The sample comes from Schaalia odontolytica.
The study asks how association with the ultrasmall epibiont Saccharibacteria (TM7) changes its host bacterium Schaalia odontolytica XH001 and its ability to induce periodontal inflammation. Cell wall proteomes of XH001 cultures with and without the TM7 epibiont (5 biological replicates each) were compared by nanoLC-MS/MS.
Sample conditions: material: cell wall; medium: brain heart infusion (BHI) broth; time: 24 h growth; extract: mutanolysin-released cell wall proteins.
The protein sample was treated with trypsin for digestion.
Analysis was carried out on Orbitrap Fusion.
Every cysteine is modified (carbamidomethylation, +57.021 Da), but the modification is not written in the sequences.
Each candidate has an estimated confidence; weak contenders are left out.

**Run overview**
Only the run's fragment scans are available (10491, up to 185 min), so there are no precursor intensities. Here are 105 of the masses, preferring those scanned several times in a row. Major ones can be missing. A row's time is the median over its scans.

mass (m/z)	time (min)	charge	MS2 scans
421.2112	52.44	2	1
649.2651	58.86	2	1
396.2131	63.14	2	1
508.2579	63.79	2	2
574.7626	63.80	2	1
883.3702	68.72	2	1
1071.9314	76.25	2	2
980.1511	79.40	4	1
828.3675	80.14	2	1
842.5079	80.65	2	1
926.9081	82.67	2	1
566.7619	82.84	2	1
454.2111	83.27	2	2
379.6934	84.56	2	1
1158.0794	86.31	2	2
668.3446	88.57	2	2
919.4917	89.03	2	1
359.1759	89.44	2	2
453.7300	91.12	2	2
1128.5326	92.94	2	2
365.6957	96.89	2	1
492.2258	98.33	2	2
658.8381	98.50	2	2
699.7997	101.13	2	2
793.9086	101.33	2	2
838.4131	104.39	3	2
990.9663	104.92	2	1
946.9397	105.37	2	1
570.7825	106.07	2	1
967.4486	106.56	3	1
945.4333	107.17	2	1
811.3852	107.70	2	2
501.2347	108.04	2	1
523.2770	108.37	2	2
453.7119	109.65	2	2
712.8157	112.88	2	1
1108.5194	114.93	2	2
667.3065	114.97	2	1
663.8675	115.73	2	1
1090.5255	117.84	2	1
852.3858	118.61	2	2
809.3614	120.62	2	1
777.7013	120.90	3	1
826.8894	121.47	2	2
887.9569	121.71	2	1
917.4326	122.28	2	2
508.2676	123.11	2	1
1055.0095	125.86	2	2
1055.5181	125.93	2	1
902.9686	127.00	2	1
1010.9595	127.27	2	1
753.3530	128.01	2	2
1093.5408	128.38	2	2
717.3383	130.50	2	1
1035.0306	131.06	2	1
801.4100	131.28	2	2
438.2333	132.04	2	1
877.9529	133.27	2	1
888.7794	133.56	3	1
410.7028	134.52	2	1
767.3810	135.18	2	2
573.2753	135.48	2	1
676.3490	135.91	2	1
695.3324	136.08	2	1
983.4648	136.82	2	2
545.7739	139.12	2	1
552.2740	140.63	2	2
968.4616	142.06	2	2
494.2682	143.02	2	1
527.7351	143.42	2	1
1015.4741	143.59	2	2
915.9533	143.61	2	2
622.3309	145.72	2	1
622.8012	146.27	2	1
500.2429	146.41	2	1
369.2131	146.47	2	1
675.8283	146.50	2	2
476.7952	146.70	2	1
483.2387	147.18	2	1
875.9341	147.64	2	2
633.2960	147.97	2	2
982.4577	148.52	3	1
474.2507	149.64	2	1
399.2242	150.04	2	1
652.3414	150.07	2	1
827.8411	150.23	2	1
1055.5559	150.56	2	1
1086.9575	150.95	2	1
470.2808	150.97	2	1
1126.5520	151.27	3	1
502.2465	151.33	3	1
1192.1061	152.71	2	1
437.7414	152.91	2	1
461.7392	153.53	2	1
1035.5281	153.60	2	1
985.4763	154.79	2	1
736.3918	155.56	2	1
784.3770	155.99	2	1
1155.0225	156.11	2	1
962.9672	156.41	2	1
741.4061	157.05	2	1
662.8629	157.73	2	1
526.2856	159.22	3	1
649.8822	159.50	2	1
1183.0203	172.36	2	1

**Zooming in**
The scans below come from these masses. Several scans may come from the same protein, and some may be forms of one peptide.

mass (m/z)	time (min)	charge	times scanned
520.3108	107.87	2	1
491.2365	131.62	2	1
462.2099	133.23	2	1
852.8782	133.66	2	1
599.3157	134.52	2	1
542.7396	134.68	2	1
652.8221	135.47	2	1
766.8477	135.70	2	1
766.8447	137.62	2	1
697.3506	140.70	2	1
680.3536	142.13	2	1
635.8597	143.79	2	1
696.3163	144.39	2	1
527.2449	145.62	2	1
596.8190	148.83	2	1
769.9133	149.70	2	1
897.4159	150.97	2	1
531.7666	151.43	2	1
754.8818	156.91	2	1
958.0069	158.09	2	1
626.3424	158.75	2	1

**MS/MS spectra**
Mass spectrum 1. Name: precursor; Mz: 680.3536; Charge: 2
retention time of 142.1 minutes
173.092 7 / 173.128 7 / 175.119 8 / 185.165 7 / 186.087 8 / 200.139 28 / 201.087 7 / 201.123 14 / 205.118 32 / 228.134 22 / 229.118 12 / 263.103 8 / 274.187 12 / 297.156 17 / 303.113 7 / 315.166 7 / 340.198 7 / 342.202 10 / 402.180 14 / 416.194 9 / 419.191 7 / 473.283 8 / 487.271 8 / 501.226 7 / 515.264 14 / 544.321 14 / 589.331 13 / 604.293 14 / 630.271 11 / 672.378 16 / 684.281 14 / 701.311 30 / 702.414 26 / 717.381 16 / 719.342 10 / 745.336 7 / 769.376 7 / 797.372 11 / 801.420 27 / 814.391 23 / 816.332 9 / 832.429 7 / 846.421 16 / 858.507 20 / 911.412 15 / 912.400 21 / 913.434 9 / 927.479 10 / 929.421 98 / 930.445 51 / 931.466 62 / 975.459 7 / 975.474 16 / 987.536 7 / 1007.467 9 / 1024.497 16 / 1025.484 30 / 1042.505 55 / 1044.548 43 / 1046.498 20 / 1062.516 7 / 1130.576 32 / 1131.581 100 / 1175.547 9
Candidates, best first:
#1 NLSIEEQAAQVR picked at isotope +2, probability 0.85
Fragment annotation: y1 (175.119) | a2 (200.139) | b2 (228.134) | y2 (274.187) | b3-18 (297.156) | b3 (315.166) | y4 (473.283) | y5 (544.321) | y6 (672.378) | b7-17 (797.372) | y7 (801.420) | b7 (814.391) | y8-17 (913.434) | y10 (1130.576) | y10 13C (1131.581)

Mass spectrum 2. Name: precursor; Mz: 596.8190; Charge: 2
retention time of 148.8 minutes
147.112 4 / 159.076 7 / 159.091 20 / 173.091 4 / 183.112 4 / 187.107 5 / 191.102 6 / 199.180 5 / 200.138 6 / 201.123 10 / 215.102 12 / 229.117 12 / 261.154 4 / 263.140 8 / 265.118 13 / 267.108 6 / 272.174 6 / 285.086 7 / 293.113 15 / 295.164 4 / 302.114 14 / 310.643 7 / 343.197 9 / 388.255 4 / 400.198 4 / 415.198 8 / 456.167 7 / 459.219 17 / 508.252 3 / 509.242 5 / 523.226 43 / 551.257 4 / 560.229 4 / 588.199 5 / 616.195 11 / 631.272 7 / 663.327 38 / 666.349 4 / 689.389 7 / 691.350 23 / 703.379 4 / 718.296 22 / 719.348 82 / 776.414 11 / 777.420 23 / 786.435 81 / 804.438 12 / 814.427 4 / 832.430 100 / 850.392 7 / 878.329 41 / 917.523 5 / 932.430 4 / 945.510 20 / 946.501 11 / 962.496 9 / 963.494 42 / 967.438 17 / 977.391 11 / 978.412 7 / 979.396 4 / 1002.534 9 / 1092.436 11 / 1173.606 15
Candidates, best first:
#1 HEAGQPVLIGTA, probability 0.99
Fragment annotation: y2-18 (173.091) | y2 (191.102) | b2 (267.108) | b6^2 (310.643) | y4-18 (343.197) | b5 (523.226) | a7 (691.350) | b7 (719.348) | a8 (804.438) | b8-18 (814.427) | b8 (832.430) | a9 (917.523) | b9 (945.510) | b10 (1002.534)

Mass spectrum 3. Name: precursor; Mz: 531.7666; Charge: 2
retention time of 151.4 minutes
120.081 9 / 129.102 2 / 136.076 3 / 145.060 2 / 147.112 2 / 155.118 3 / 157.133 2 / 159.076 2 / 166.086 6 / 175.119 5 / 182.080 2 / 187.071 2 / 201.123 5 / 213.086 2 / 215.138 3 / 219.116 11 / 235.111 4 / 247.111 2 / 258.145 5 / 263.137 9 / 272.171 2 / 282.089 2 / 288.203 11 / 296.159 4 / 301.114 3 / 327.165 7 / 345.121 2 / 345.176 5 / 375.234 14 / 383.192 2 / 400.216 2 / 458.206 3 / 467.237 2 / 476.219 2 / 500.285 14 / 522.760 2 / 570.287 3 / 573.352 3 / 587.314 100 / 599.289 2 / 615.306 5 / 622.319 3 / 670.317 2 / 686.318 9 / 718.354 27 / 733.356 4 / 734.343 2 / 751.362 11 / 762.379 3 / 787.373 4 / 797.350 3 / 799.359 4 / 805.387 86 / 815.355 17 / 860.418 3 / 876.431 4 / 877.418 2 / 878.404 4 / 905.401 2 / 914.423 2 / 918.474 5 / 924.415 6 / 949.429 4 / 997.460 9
Candidates, best first:
#1 SGLSMPDLSR, probability 0.99
Fragment annotation: b2 (145.060) | y1 (175.119) | int LS (201.123) | int PD (213.086) | b3 (258.145) | b4-18 (327.165) | b4 (345.176) | y3 (375.234) | b5-18 (458.206) | b5 (476.219) | parent-18^2 (522.760) | y5-17 (570.287) | y5 (587.314) | y6 (718.354) | y7-18 (787.373) | y7 (805.387) | y8 (918.474)

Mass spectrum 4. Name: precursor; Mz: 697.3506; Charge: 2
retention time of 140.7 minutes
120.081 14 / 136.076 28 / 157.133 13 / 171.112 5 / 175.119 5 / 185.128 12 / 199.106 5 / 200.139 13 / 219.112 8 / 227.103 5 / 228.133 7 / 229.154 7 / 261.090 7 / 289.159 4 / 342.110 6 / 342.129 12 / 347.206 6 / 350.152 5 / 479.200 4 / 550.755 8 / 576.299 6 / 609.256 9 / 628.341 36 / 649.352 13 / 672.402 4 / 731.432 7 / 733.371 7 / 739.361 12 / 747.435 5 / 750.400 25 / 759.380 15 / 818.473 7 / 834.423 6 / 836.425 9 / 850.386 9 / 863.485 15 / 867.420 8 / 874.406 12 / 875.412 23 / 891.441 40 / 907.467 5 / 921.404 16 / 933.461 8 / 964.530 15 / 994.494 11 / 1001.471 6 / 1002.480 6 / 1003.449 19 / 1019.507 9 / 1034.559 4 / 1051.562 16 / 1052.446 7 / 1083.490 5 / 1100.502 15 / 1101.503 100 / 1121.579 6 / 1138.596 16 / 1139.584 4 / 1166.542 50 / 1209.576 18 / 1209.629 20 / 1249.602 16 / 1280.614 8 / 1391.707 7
Candidates, best first:
#1 IADGGLQYSGDIGK, probability 0.85
Fragment annotation: Y immonium (136.076) | a2 (157.133) | b2 (185.128) | y6 (576.299) | y7 (739.361) | y8 (867.420) | y10-18 (1019.507) | y12 (1209.576) | y13 (1280.614)

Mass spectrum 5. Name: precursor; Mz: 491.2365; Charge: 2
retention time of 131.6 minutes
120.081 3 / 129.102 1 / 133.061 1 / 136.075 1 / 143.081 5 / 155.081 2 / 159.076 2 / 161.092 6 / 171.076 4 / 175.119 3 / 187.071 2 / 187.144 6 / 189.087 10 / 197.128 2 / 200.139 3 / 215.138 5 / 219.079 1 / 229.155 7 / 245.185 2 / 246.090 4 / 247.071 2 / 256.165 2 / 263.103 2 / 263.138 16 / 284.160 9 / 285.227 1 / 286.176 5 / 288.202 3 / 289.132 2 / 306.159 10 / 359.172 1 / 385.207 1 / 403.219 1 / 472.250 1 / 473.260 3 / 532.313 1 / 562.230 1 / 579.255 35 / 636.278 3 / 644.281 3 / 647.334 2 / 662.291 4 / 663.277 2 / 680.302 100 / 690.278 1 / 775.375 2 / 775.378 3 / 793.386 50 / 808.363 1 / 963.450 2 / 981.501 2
Candidates, best first:
#1 STITSGEMR, probability 0.99
Fragment annotation: int GE-28 (159.076) | a2 (161.092) | b2-18 (171.076) | y1 (175.119) | int GE (187.071) | int TI-28 (187.144) | b2 (189.087) | int TI-18 (197.128) | int TI (215.138) | b3-18 (284.160) | y2-17 (289.132) | y2 (306.159) | b4-18 (385.207) | b4 (403.219) | y5-17 (562.230) | y5 (579.255) | y6-18 (662.291) | y6-17 (663.277) | y6 (680.302) | y7-18 (775.378) | y7 (793.386)

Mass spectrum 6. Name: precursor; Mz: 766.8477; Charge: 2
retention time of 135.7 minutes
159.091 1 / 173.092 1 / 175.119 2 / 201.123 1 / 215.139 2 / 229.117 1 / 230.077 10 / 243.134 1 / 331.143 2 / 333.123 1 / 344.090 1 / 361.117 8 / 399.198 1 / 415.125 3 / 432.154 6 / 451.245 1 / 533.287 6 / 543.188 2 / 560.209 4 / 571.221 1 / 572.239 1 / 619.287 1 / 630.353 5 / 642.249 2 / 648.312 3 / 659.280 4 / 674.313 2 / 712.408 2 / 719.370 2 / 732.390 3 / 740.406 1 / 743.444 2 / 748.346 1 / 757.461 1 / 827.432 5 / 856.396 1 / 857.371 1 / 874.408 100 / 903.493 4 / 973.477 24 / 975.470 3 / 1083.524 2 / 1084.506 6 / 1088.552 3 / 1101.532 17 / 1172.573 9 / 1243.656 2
Candidates, best first:
#1 DNMAQVPEDMVQR, probability 0.99
Fragment annotation: y1 (175.119) | b2 (230.077) | int MAQ (331.143) | a3 (333.123) | b3-17 (344.090) | b3 (361.117) | b4-17 (415.125) | b4 (432.154) | y4 (533.287) | b5-17 (543.188) | b5 (560.209) | int PEDMV (572.239) | b6-17 (642.249) | y5 (648.312) | b6 (659.280) | y7-18 (856.396) | y7 (874.408) | y8 (973.477) | y9-18 (1083.524) | y9-17 (1084.506) | y9 (1101.532) | y10 (1172.573)

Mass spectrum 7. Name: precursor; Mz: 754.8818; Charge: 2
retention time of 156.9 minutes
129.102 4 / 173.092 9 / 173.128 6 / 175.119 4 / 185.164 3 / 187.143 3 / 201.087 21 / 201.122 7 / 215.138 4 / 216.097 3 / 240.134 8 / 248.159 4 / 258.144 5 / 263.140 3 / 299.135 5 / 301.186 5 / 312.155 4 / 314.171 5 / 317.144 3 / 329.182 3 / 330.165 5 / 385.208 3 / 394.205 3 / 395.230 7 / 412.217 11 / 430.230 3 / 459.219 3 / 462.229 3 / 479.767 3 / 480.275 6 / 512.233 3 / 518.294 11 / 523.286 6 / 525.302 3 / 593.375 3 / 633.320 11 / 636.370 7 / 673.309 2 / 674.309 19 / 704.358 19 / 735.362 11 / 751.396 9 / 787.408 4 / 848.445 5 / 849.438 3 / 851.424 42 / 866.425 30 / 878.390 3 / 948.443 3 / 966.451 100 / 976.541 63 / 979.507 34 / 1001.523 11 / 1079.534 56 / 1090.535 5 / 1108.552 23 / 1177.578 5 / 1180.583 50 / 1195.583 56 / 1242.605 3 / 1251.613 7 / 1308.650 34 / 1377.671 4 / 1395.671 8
Candidates, best first:
#1 AELSELDDLQFTK, probability 0.99
Fragment annotation: y1-18 (129.102) | a2 (173.092) | b2 (201.087) | y2 (248.159) | int ELS-18 (312.155) | b3 (314.171) | int ELS (330.165) | y3 (395.230) | b5-18 (512.233) | y4 (523.286) | y5 (636.370) | y6 (751.396) | y7 (866.425) | y8 (979.507) | y9-18 (1090.535) | y9 (1108.552) | y10-18 (1177.578) | y10 (1195.583)

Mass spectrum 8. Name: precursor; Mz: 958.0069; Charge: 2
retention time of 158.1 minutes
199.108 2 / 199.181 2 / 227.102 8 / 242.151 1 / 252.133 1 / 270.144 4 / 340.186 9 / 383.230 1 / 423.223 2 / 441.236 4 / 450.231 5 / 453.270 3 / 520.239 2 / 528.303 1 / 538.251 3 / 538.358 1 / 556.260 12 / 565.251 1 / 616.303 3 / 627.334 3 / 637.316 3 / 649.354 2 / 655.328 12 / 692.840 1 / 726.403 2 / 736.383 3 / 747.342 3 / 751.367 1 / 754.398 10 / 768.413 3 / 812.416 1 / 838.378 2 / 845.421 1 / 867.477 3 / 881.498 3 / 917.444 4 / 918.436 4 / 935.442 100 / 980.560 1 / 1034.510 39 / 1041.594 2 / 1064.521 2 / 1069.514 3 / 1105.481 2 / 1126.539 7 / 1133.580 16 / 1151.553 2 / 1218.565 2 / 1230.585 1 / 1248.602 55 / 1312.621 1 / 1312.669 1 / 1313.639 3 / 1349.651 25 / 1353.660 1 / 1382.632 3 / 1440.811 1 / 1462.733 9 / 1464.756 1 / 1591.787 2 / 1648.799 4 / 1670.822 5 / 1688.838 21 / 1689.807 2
Candidates, best first:
#1 LLPELTDVVPSSVDTSSR, probability 0.99
Fragment annotation: int PE-28 (199.108) | a2 (199.181) | int PE (227.102) | int LPE (340.186) | int VVPS (383.230) | int PELT (441.236) | y4 (450.231) | b4 (453.270) | int PELTD (556.260) | y5 (565.251) | y12-17^2 (616.303) | int PELTDV (655.328) | y7 (751.367) | y8 (838.378) | b8 (881.498) | y9-18 (917.444) | y9 (935.442) | b9 (980.560) | y10 (1034.510) | y11 (1133.580) | y12-18 (1230.585) | y12 (1248.602) | y13 (1349.651) | y14 (1462.733) | y15 (1591.787) | y16-18 (1670.822) | y16 (1688.838)

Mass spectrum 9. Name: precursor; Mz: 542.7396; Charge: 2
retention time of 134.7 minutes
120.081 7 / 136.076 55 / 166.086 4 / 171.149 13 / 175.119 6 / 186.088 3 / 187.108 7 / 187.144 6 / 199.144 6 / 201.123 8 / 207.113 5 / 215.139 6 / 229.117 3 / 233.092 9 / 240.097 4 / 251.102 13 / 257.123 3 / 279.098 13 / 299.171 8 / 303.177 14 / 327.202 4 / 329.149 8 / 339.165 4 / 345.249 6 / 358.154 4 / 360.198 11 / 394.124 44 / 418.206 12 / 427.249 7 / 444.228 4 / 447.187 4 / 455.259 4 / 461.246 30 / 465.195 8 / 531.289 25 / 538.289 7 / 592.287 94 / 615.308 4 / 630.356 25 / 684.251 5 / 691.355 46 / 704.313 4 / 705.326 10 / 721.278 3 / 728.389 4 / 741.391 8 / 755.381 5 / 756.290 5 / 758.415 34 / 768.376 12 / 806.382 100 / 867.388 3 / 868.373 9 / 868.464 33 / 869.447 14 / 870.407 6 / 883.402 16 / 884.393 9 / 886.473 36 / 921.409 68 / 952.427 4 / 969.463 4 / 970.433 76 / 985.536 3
Candidates, best first:
#1 YDDVMTGQR, probability 0.99
Fragment annotation: Y immonium (136.076) | y1 (175.119) | int GQ (186.088) | a2 (251.102) | b2 (279.098) | y2 (303.177) | y3 (360.198) | b3 (394.124) | int DVMT (447.187) | y4 (461.246) | y5 (592.287) | y6 (691.355) | y7 (806.382) | y8 (921.409)

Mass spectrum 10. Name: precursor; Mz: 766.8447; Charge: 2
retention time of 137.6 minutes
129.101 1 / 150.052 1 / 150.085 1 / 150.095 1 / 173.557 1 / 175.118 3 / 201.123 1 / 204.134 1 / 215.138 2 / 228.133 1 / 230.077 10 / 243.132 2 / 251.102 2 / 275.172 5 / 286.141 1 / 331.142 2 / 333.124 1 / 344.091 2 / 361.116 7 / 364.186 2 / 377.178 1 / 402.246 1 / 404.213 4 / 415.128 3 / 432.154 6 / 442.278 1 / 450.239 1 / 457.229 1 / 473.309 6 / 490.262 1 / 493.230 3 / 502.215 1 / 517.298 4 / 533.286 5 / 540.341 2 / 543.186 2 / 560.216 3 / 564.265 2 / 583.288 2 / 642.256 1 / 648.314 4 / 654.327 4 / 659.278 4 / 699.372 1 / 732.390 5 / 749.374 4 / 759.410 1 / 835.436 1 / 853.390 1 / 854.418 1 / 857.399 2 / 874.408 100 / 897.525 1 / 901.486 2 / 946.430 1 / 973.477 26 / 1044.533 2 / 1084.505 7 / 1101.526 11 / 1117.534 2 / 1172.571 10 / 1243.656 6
Same precursor as scan 6, but 2 min later. Shared peaks include scan 6's b6, y1, y4, y5, y7, y8, y9 and y10.
Candidates, best first:
#1 DNMAQVPEDMVQR, probability 0.99
Fragment annotation: y1 (175.118) | int QV (228.133) | b2 (230.077) | int MAQ (331.142) | a3 (333.124) | b3-17 (344.091) | b3 (361.116) | y3 (402.246) | b4-17 (415.128) | b4 (432.154) | y4 (533.286) | b5-17 (543.186) | b5 (560.216) | b6-17 (642.256) | y5 (648.314) | b6 (659.278) | y7 (874.408) | y8 (973.477) | y9-17 (1084.505) | y9 (1101.526) | y10 (1172.571)

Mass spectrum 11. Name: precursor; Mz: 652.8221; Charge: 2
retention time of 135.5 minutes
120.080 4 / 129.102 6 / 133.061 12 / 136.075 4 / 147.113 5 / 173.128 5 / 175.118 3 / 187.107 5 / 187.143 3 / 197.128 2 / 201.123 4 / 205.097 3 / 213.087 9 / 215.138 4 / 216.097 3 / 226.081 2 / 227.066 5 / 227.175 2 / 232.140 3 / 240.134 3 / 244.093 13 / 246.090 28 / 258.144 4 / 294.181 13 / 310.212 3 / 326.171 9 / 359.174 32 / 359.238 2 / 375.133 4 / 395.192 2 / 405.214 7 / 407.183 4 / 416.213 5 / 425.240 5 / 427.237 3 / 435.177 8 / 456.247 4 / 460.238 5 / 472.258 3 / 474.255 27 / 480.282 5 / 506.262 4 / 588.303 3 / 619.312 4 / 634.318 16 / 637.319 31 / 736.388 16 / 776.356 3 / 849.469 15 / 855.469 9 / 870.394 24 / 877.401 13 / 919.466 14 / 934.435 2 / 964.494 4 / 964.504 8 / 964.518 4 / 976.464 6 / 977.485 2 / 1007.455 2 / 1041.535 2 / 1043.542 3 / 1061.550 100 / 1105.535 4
Candidates, best first:
#1 DQPDLVYPTEK, probability 0.99
Fragment annotation: y1-18 (129.102) | Y immonium (136.075) | y1 (147.113) | int PD (213.087) | a2 (216.097) | b2-18 (226.081) | b2-17 (227.066) | b2 (244.093) | y2-18 (258.144) | int PDL (326.171) | y7^2 (425.240) | y4-18 (456.247) | y4 (474.255) | int PDLVY (588.303) | y5-18 (619.312) | y5 (637.319) | y6 (736.388) | y7 (849.469) | y8 (964.494) | y9-18 (1043.542) | y9 (1061.550)

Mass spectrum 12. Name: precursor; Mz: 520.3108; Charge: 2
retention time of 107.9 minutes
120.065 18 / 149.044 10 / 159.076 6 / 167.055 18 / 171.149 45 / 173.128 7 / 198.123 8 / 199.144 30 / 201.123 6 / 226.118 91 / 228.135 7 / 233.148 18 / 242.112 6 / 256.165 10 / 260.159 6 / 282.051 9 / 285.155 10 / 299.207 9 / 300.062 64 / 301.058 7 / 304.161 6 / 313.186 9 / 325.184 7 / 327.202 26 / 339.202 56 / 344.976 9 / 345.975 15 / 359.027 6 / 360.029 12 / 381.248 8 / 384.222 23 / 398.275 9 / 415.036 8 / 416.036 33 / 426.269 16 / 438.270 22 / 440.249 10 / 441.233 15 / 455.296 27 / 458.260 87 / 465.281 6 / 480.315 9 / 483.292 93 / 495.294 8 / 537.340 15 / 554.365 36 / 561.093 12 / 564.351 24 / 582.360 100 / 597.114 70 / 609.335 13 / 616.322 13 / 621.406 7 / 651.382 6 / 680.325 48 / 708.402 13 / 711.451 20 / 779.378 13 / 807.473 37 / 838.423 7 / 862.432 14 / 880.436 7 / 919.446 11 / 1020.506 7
Candidates, best first:
#1 VVAGVGVPQIT, probability 0.99
Fragment annotation: y1 (120.065) | a2 (171.149) | b2 (199.144) | int VAG (228.135) | y2 (233.148) | int VGV (256.165) | int AGVG (285.155) | a4 (299.207) | int GVGV (313.186) | int VPQ (325.184) | b4 (327.202) | int PQI (339.202) | a5 (398.275) | b5 (426.269) | int VPQI (438.270) | y4-18 (440.249) | y4-17 (441.233) | a6 (455.296) | y4 (458.260) | b6-18 (465.281) | b6 (483.292) | a7 (554.365) | b7-18 (564.351) | b7 (582.360) | b9 (807.473)

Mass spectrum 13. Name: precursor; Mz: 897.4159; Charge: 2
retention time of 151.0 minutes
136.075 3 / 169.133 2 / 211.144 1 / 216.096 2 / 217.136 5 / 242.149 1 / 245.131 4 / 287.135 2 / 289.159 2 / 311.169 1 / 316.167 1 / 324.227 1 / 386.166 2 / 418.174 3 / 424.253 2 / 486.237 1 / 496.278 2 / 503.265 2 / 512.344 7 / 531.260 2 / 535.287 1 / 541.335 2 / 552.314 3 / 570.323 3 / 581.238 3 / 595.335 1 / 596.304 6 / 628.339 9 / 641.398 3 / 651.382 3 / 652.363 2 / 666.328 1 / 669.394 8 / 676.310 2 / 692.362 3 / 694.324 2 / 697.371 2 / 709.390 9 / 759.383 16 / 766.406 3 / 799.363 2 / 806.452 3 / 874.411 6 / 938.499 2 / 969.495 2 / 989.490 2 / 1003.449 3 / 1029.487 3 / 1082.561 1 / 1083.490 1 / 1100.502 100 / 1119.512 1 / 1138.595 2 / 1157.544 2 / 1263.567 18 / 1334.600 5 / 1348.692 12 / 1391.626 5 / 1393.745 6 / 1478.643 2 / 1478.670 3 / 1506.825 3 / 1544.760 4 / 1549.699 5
Candidates, best first:
#1 IMASGAYPEDMPLENR, probability 0.99
Fragment annotation: Y immonium (136.075) | int PL (211.144) | int ASG (216.096) | a2 (217.136) | b2 (245.131) | int ASGA (287.135) | y2 (289.159) | b3 (316.167) | a6 (503.265) | b6 (531.260) | y5 (628.339) | a7 (666.328) | b7-18 (676.310) | b7 (694.324) | y6 (759.383) | y7 (874.411) | y8 (1003.449) | y9-17 (1083.490) | y9 (1100.502) | y10 (1263.567) | y11 (1334.600) | y12 (1391.626) | y13 (1478.670) | y14 (1549.699)

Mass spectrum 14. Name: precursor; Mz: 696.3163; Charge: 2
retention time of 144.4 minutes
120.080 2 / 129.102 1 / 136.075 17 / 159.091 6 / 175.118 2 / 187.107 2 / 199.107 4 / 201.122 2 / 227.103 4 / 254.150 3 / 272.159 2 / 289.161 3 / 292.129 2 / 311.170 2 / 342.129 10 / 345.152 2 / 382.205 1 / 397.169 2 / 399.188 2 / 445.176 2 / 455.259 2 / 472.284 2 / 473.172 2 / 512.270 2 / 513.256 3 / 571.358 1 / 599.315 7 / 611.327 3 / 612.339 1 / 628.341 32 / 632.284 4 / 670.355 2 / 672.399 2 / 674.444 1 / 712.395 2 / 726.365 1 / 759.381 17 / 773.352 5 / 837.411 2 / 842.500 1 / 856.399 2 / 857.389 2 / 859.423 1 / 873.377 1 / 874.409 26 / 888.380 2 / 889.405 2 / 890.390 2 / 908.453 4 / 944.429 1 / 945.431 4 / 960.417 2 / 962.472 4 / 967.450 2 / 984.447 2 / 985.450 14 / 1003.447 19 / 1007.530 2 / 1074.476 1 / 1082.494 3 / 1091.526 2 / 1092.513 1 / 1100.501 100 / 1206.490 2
Relative to scan 13, this peptide measures about 402.20 Da lighter. The peaks in common include that scan's y2, y5, y6, y7, y8 and y9. Shifted by that mass: that scan's b7 to 292.129 (b3 here).
Candidates, best first:
#1 GAYPEDMPLENR, probability 0.99
Fragment annotation: Y immonium (136.075) | y1 (175.118) | int PE-28 (199.107) | int PE (227.103) | y2 (289.161) | b3 (292.129) | int PED (342.129) | int PEDM (473.172) | y5 (628.341) | y10^2 (632.284) | y6 (759.381) | y7-18 (856.399) | y7-17 (857.389) | y7 (874.409) | y8-18 (985.450) | y8 (1003.447) | y9-18 (1082.494) | y9 (1100.501)

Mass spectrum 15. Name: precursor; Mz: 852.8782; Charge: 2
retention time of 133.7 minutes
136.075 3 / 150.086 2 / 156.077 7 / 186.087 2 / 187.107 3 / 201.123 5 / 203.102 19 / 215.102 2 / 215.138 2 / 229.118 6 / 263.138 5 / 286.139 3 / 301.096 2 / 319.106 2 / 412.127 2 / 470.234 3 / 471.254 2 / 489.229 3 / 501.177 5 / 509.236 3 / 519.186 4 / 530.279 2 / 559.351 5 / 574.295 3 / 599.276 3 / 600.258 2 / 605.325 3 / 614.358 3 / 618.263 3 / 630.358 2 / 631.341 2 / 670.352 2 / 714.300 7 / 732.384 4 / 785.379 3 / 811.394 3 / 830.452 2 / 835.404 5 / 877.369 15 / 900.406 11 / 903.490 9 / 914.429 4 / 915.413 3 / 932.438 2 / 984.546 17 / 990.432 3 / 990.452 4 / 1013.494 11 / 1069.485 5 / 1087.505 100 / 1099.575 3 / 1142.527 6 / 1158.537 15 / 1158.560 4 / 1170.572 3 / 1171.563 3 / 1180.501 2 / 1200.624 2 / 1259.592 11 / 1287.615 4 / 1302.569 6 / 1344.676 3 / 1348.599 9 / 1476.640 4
Candidates, best first:
#1 VDSTCELDDAQTTLH, probability 0.90
Fragment annotation: y1 (156.077) | a2 (187.107) | b2 (215.102) | y4 (471.254) | y6 (670.352) | y7 (785.379) | y8 (900.406) | y9 (1013.494) | y10 (1142.527) | y11 (1302.569)

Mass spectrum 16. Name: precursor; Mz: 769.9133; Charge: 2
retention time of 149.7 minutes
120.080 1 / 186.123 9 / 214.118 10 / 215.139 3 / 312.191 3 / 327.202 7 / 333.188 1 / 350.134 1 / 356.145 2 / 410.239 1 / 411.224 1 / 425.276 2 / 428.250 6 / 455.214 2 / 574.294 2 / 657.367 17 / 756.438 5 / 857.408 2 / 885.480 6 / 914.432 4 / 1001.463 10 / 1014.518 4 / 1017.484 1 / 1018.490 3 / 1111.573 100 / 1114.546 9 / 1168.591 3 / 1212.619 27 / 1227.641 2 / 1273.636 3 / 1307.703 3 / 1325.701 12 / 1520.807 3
Candidates, best first:
#1 TPLIISGPADGDLNR, probability 0.90
Fragment annotation: b3 (312.191) | b4 (425.276) | y5 (574.294) | y8 (857.408) | y9 (914.432) | y10 (1001.463) | y11 (1114.546) | y12 (1227.641)
Further peaks fit a co-eluting peptide: NVLTPEEVPQVSAR, 2+, precursor 769.91. Ions: b2 (214.118) | b3 (327.202) | y3 (333.188) | b4 (428.250) | y6 (657.367) | y7 (756.438) | y8 (885.480) | y9 (1014.518) | y10 (1111.573) | y11 (1212.619) | y12 (1325.701)

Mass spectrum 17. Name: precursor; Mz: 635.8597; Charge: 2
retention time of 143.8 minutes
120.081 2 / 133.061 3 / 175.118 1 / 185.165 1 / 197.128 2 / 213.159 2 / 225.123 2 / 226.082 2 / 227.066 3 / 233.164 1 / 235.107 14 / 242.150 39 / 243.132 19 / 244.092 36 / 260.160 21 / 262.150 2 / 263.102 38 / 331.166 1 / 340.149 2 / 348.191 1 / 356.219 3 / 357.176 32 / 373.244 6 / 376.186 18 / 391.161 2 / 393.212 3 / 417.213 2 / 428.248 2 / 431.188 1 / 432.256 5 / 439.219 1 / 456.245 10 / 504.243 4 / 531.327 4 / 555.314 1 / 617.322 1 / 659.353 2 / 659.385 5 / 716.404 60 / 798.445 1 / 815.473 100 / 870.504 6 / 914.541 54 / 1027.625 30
Candidates, best first:
#1 DQLVVGQVGISR, probability 0.99
Fragment annotation: y1 (175.118) | int LV-28 (185.165) | int LV (213.159) | b2-18 (226.082) | b2-17 (227.066) | int QL (242.150) | b2 (244.092) | y2 (262.150) | b3-17 (340.149) | b3 (357.176) | a4 (428.248) | y4 (432.256) | b4-17 (439.219) | b4 (456.245) | y5 (531.327) | b5 (555.314) | y6 (659.385) | y7 (716.404) | y8-17 (798.445) | y8 (815.473) | y9 (914.541) | y10 (1027.625)

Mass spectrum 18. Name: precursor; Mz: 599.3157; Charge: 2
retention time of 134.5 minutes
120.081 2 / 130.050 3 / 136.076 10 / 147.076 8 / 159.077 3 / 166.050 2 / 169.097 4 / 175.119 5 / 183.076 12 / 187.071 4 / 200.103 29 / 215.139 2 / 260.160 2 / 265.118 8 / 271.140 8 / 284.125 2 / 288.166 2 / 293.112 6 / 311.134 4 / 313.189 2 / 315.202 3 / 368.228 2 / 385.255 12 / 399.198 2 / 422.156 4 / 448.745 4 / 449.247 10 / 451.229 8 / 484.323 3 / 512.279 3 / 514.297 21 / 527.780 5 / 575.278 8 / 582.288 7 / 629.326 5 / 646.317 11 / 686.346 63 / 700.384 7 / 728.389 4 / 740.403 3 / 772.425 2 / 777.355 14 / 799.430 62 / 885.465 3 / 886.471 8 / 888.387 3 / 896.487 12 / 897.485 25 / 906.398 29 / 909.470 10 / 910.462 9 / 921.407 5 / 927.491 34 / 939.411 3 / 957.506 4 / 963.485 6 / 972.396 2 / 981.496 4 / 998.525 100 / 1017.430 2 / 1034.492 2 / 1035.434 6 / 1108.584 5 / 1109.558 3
Candidates, best first:
#1 AQAQLGDEPIR, probability 0.99
Fragment annotation: y1 (175.119) | b2-17 (183.076) | b2 (200.103) | b3 (271.140) | int AQL (313.189) | y3-17 (368.228) | y3 (385.255) | b4 (399.198) | b5 (512.279) | y4 (514.297) | y5 (629.326) | y6 (686.346) | y7 (799.430) | y8-18 (909.470) | y8-17 (910.462) | y8 (927.491) | y9-17 (981.496) | y9 (998.525) | y10-17 (1109.558)

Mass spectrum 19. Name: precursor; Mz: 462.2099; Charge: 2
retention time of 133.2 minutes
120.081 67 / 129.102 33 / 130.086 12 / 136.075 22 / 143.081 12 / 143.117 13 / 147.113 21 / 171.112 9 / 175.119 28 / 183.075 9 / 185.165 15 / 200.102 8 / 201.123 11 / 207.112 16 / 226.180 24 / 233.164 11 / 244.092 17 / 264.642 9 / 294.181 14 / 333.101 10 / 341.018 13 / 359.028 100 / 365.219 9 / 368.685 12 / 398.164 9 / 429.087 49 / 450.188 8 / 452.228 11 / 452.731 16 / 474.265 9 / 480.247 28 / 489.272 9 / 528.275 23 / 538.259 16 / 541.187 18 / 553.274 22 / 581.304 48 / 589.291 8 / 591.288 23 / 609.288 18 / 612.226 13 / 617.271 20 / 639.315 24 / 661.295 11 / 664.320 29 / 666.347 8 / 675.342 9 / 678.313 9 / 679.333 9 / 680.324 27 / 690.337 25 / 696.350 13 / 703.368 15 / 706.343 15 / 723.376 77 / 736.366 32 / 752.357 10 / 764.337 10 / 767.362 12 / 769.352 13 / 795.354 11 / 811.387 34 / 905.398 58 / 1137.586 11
Candidates, best first:
#1 QDAEDAFK, probability 0.99
Fragment annotation: F immonium (120.081) | y1-18 (129.102) | y1-17 (130.086) | y1 (147.113) | b2 (244.092) | y2 (294.181) | y3 (365.219) | y4 (480.247) | b5-18 (541.187) | y5 (609.288) | b6-18 (612.226) | y6 (680.324) | y7 (795.354)

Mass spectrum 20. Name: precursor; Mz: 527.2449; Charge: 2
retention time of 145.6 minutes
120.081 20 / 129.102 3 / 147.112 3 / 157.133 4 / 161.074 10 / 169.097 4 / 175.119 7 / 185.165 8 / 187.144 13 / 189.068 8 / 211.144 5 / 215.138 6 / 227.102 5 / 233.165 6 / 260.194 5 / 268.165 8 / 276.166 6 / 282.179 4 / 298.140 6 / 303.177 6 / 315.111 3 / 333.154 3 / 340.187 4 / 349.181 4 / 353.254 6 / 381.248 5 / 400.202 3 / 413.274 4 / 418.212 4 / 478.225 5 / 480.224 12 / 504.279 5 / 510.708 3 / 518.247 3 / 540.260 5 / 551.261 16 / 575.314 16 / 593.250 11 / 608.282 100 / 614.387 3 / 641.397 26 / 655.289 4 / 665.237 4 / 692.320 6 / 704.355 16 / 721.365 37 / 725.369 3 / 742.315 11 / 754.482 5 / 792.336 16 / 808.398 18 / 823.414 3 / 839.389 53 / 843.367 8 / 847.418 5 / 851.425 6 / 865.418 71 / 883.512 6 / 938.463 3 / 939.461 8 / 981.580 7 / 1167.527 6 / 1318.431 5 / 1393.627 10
Candidates, best first:
#1 GMGSLGAMSSR, probability 0.99
Fragment annotation: a2 (161.074) | y1 (175.119) | b2 (189.068) | b4-18 (315.111) | y3 (349.181) | y4 (480.224) | y5 (551.261) | y6 (608.282) | y7 (721.365) | b9 (792.336) | y8 (808.398) | y9 (865.418)

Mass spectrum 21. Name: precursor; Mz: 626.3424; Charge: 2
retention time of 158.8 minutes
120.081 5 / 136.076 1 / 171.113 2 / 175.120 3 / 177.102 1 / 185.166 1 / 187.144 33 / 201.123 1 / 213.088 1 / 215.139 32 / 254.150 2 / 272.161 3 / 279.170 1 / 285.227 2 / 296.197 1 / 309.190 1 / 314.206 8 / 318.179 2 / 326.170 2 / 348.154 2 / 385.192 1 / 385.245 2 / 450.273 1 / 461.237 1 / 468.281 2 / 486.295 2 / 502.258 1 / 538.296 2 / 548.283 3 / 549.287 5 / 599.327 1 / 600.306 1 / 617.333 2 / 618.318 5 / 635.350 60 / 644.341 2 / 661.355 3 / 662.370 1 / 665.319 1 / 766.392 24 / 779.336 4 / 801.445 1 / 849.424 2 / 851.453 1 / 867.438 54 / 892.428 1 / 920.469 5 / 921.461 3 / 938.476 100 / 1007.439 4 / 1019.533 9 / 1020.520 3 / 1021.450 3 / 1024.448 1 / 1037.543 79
Candidates, best first:
#1 TLVATMPSYLR, probability 0.99
Fragment annotation: Y immonium (136.076) | int VA (171.113) | y1 (175.120) | a2 (187.144) | b2 (215.139) | int VAT-18 (254.150) | int VAT (272.161) | b3-18 (296.197) | b3 (314.206) | y5^2 (318.179) | int PSY (348.154) | b4 (385.245) | int PSYL (461.237) | b5-18 (468.281) | b5 (486.295) | y4 (538.296) | b6-18 (599.327) | b6 (617.333) | y5-17 (618.318) | y5 (635.350) | y6 (766.392) | y7-18 (849.424) | y7 (867.438) | y8-18 (920.469) | y8 (938.476) | y9-18 (1019.533) | y9-17 (1020.520) | y9 (1037.543)

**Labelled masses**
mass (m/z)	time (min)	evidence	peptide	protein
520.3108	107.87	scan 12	VVAGVGVPQIT	guaB
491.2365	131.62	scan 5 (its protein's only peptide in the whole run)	STITSGEMR	rpmE (rests on one peptide)
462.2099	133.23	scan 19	QDAEDAFK	Uncharacterized protein (A0A0V8RYD0)
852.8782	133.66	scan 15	VDSTCELDDAQTTLH	Uncharacterized protein (A0A0V8RYD0)
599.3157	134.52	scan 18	AQAQLGDEPIR	secA
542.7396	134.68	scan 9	YDDVMTGQR	secA
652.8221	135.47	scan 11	DQPDLVYPTEK	secA
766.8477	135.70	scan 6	DNMAQVPEDMVQR	secA
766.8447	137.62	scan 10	DNMAQVPEDMVQR	secA
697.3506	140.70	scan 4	IADGGLQYSGDIGK	guaB
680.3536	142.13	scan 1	NLSIEEQAAQVR picked at isotope +2	guaB
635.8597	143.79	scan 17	DQLVVGQVGISR	guaB
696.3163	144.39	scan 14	GAYPEDMPLENR	secA
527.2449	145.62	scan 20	GMGSLGAMSSR	guaB
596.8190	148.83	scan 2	HEAGQPVLIGTA	secA
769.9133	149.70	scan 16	TPLIISGPADGDLNR	secA
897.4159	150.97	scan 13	IMASGAYPEDMPLENR	secA
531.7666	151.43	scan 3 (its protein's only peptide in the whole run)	SGLSMPDLSR	Uncharacterized protein (A0A0V8RYW9) (rests on one peptide)
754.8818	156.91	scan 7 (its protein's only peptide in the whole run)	AELSELDDLQFTK	Hydrolase (A0A0V8RYA7) (rests on one peptide)
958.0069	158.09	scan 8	LLPELTDVVPSSVDTSSR	guaB
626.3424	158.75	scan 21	TLVATMPSYLR	secA

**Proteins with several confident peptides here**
- Scans 1, 4, 8, 12, 17 and 20: 6 peptides of Inosine-5'-monophosphate dehydrogenase (guaB, A0A2I1I1G2). These scans cover residues 22-39, 79-90, 166-177, 320-330, 347-360 and 398-408 of its 507 residues.
- Scans 2, 6, 9, 10, 11, 13, 14, 16, 18 and 21: 9 peptides of Protein translocase subunit SecA (secA, A0A0V8RSD0). These scans cover residues 107-117, 187-199, 219-233, 405-415, 429-440, 604-619, 646-654 and 760-770 of its 948 residues.
- Scans 15 and 19: 2 peptides of Uncharacterized protein (APY09_01585, A0A0V8RYD0). These scans cover residues 130-152 of its 237 residues.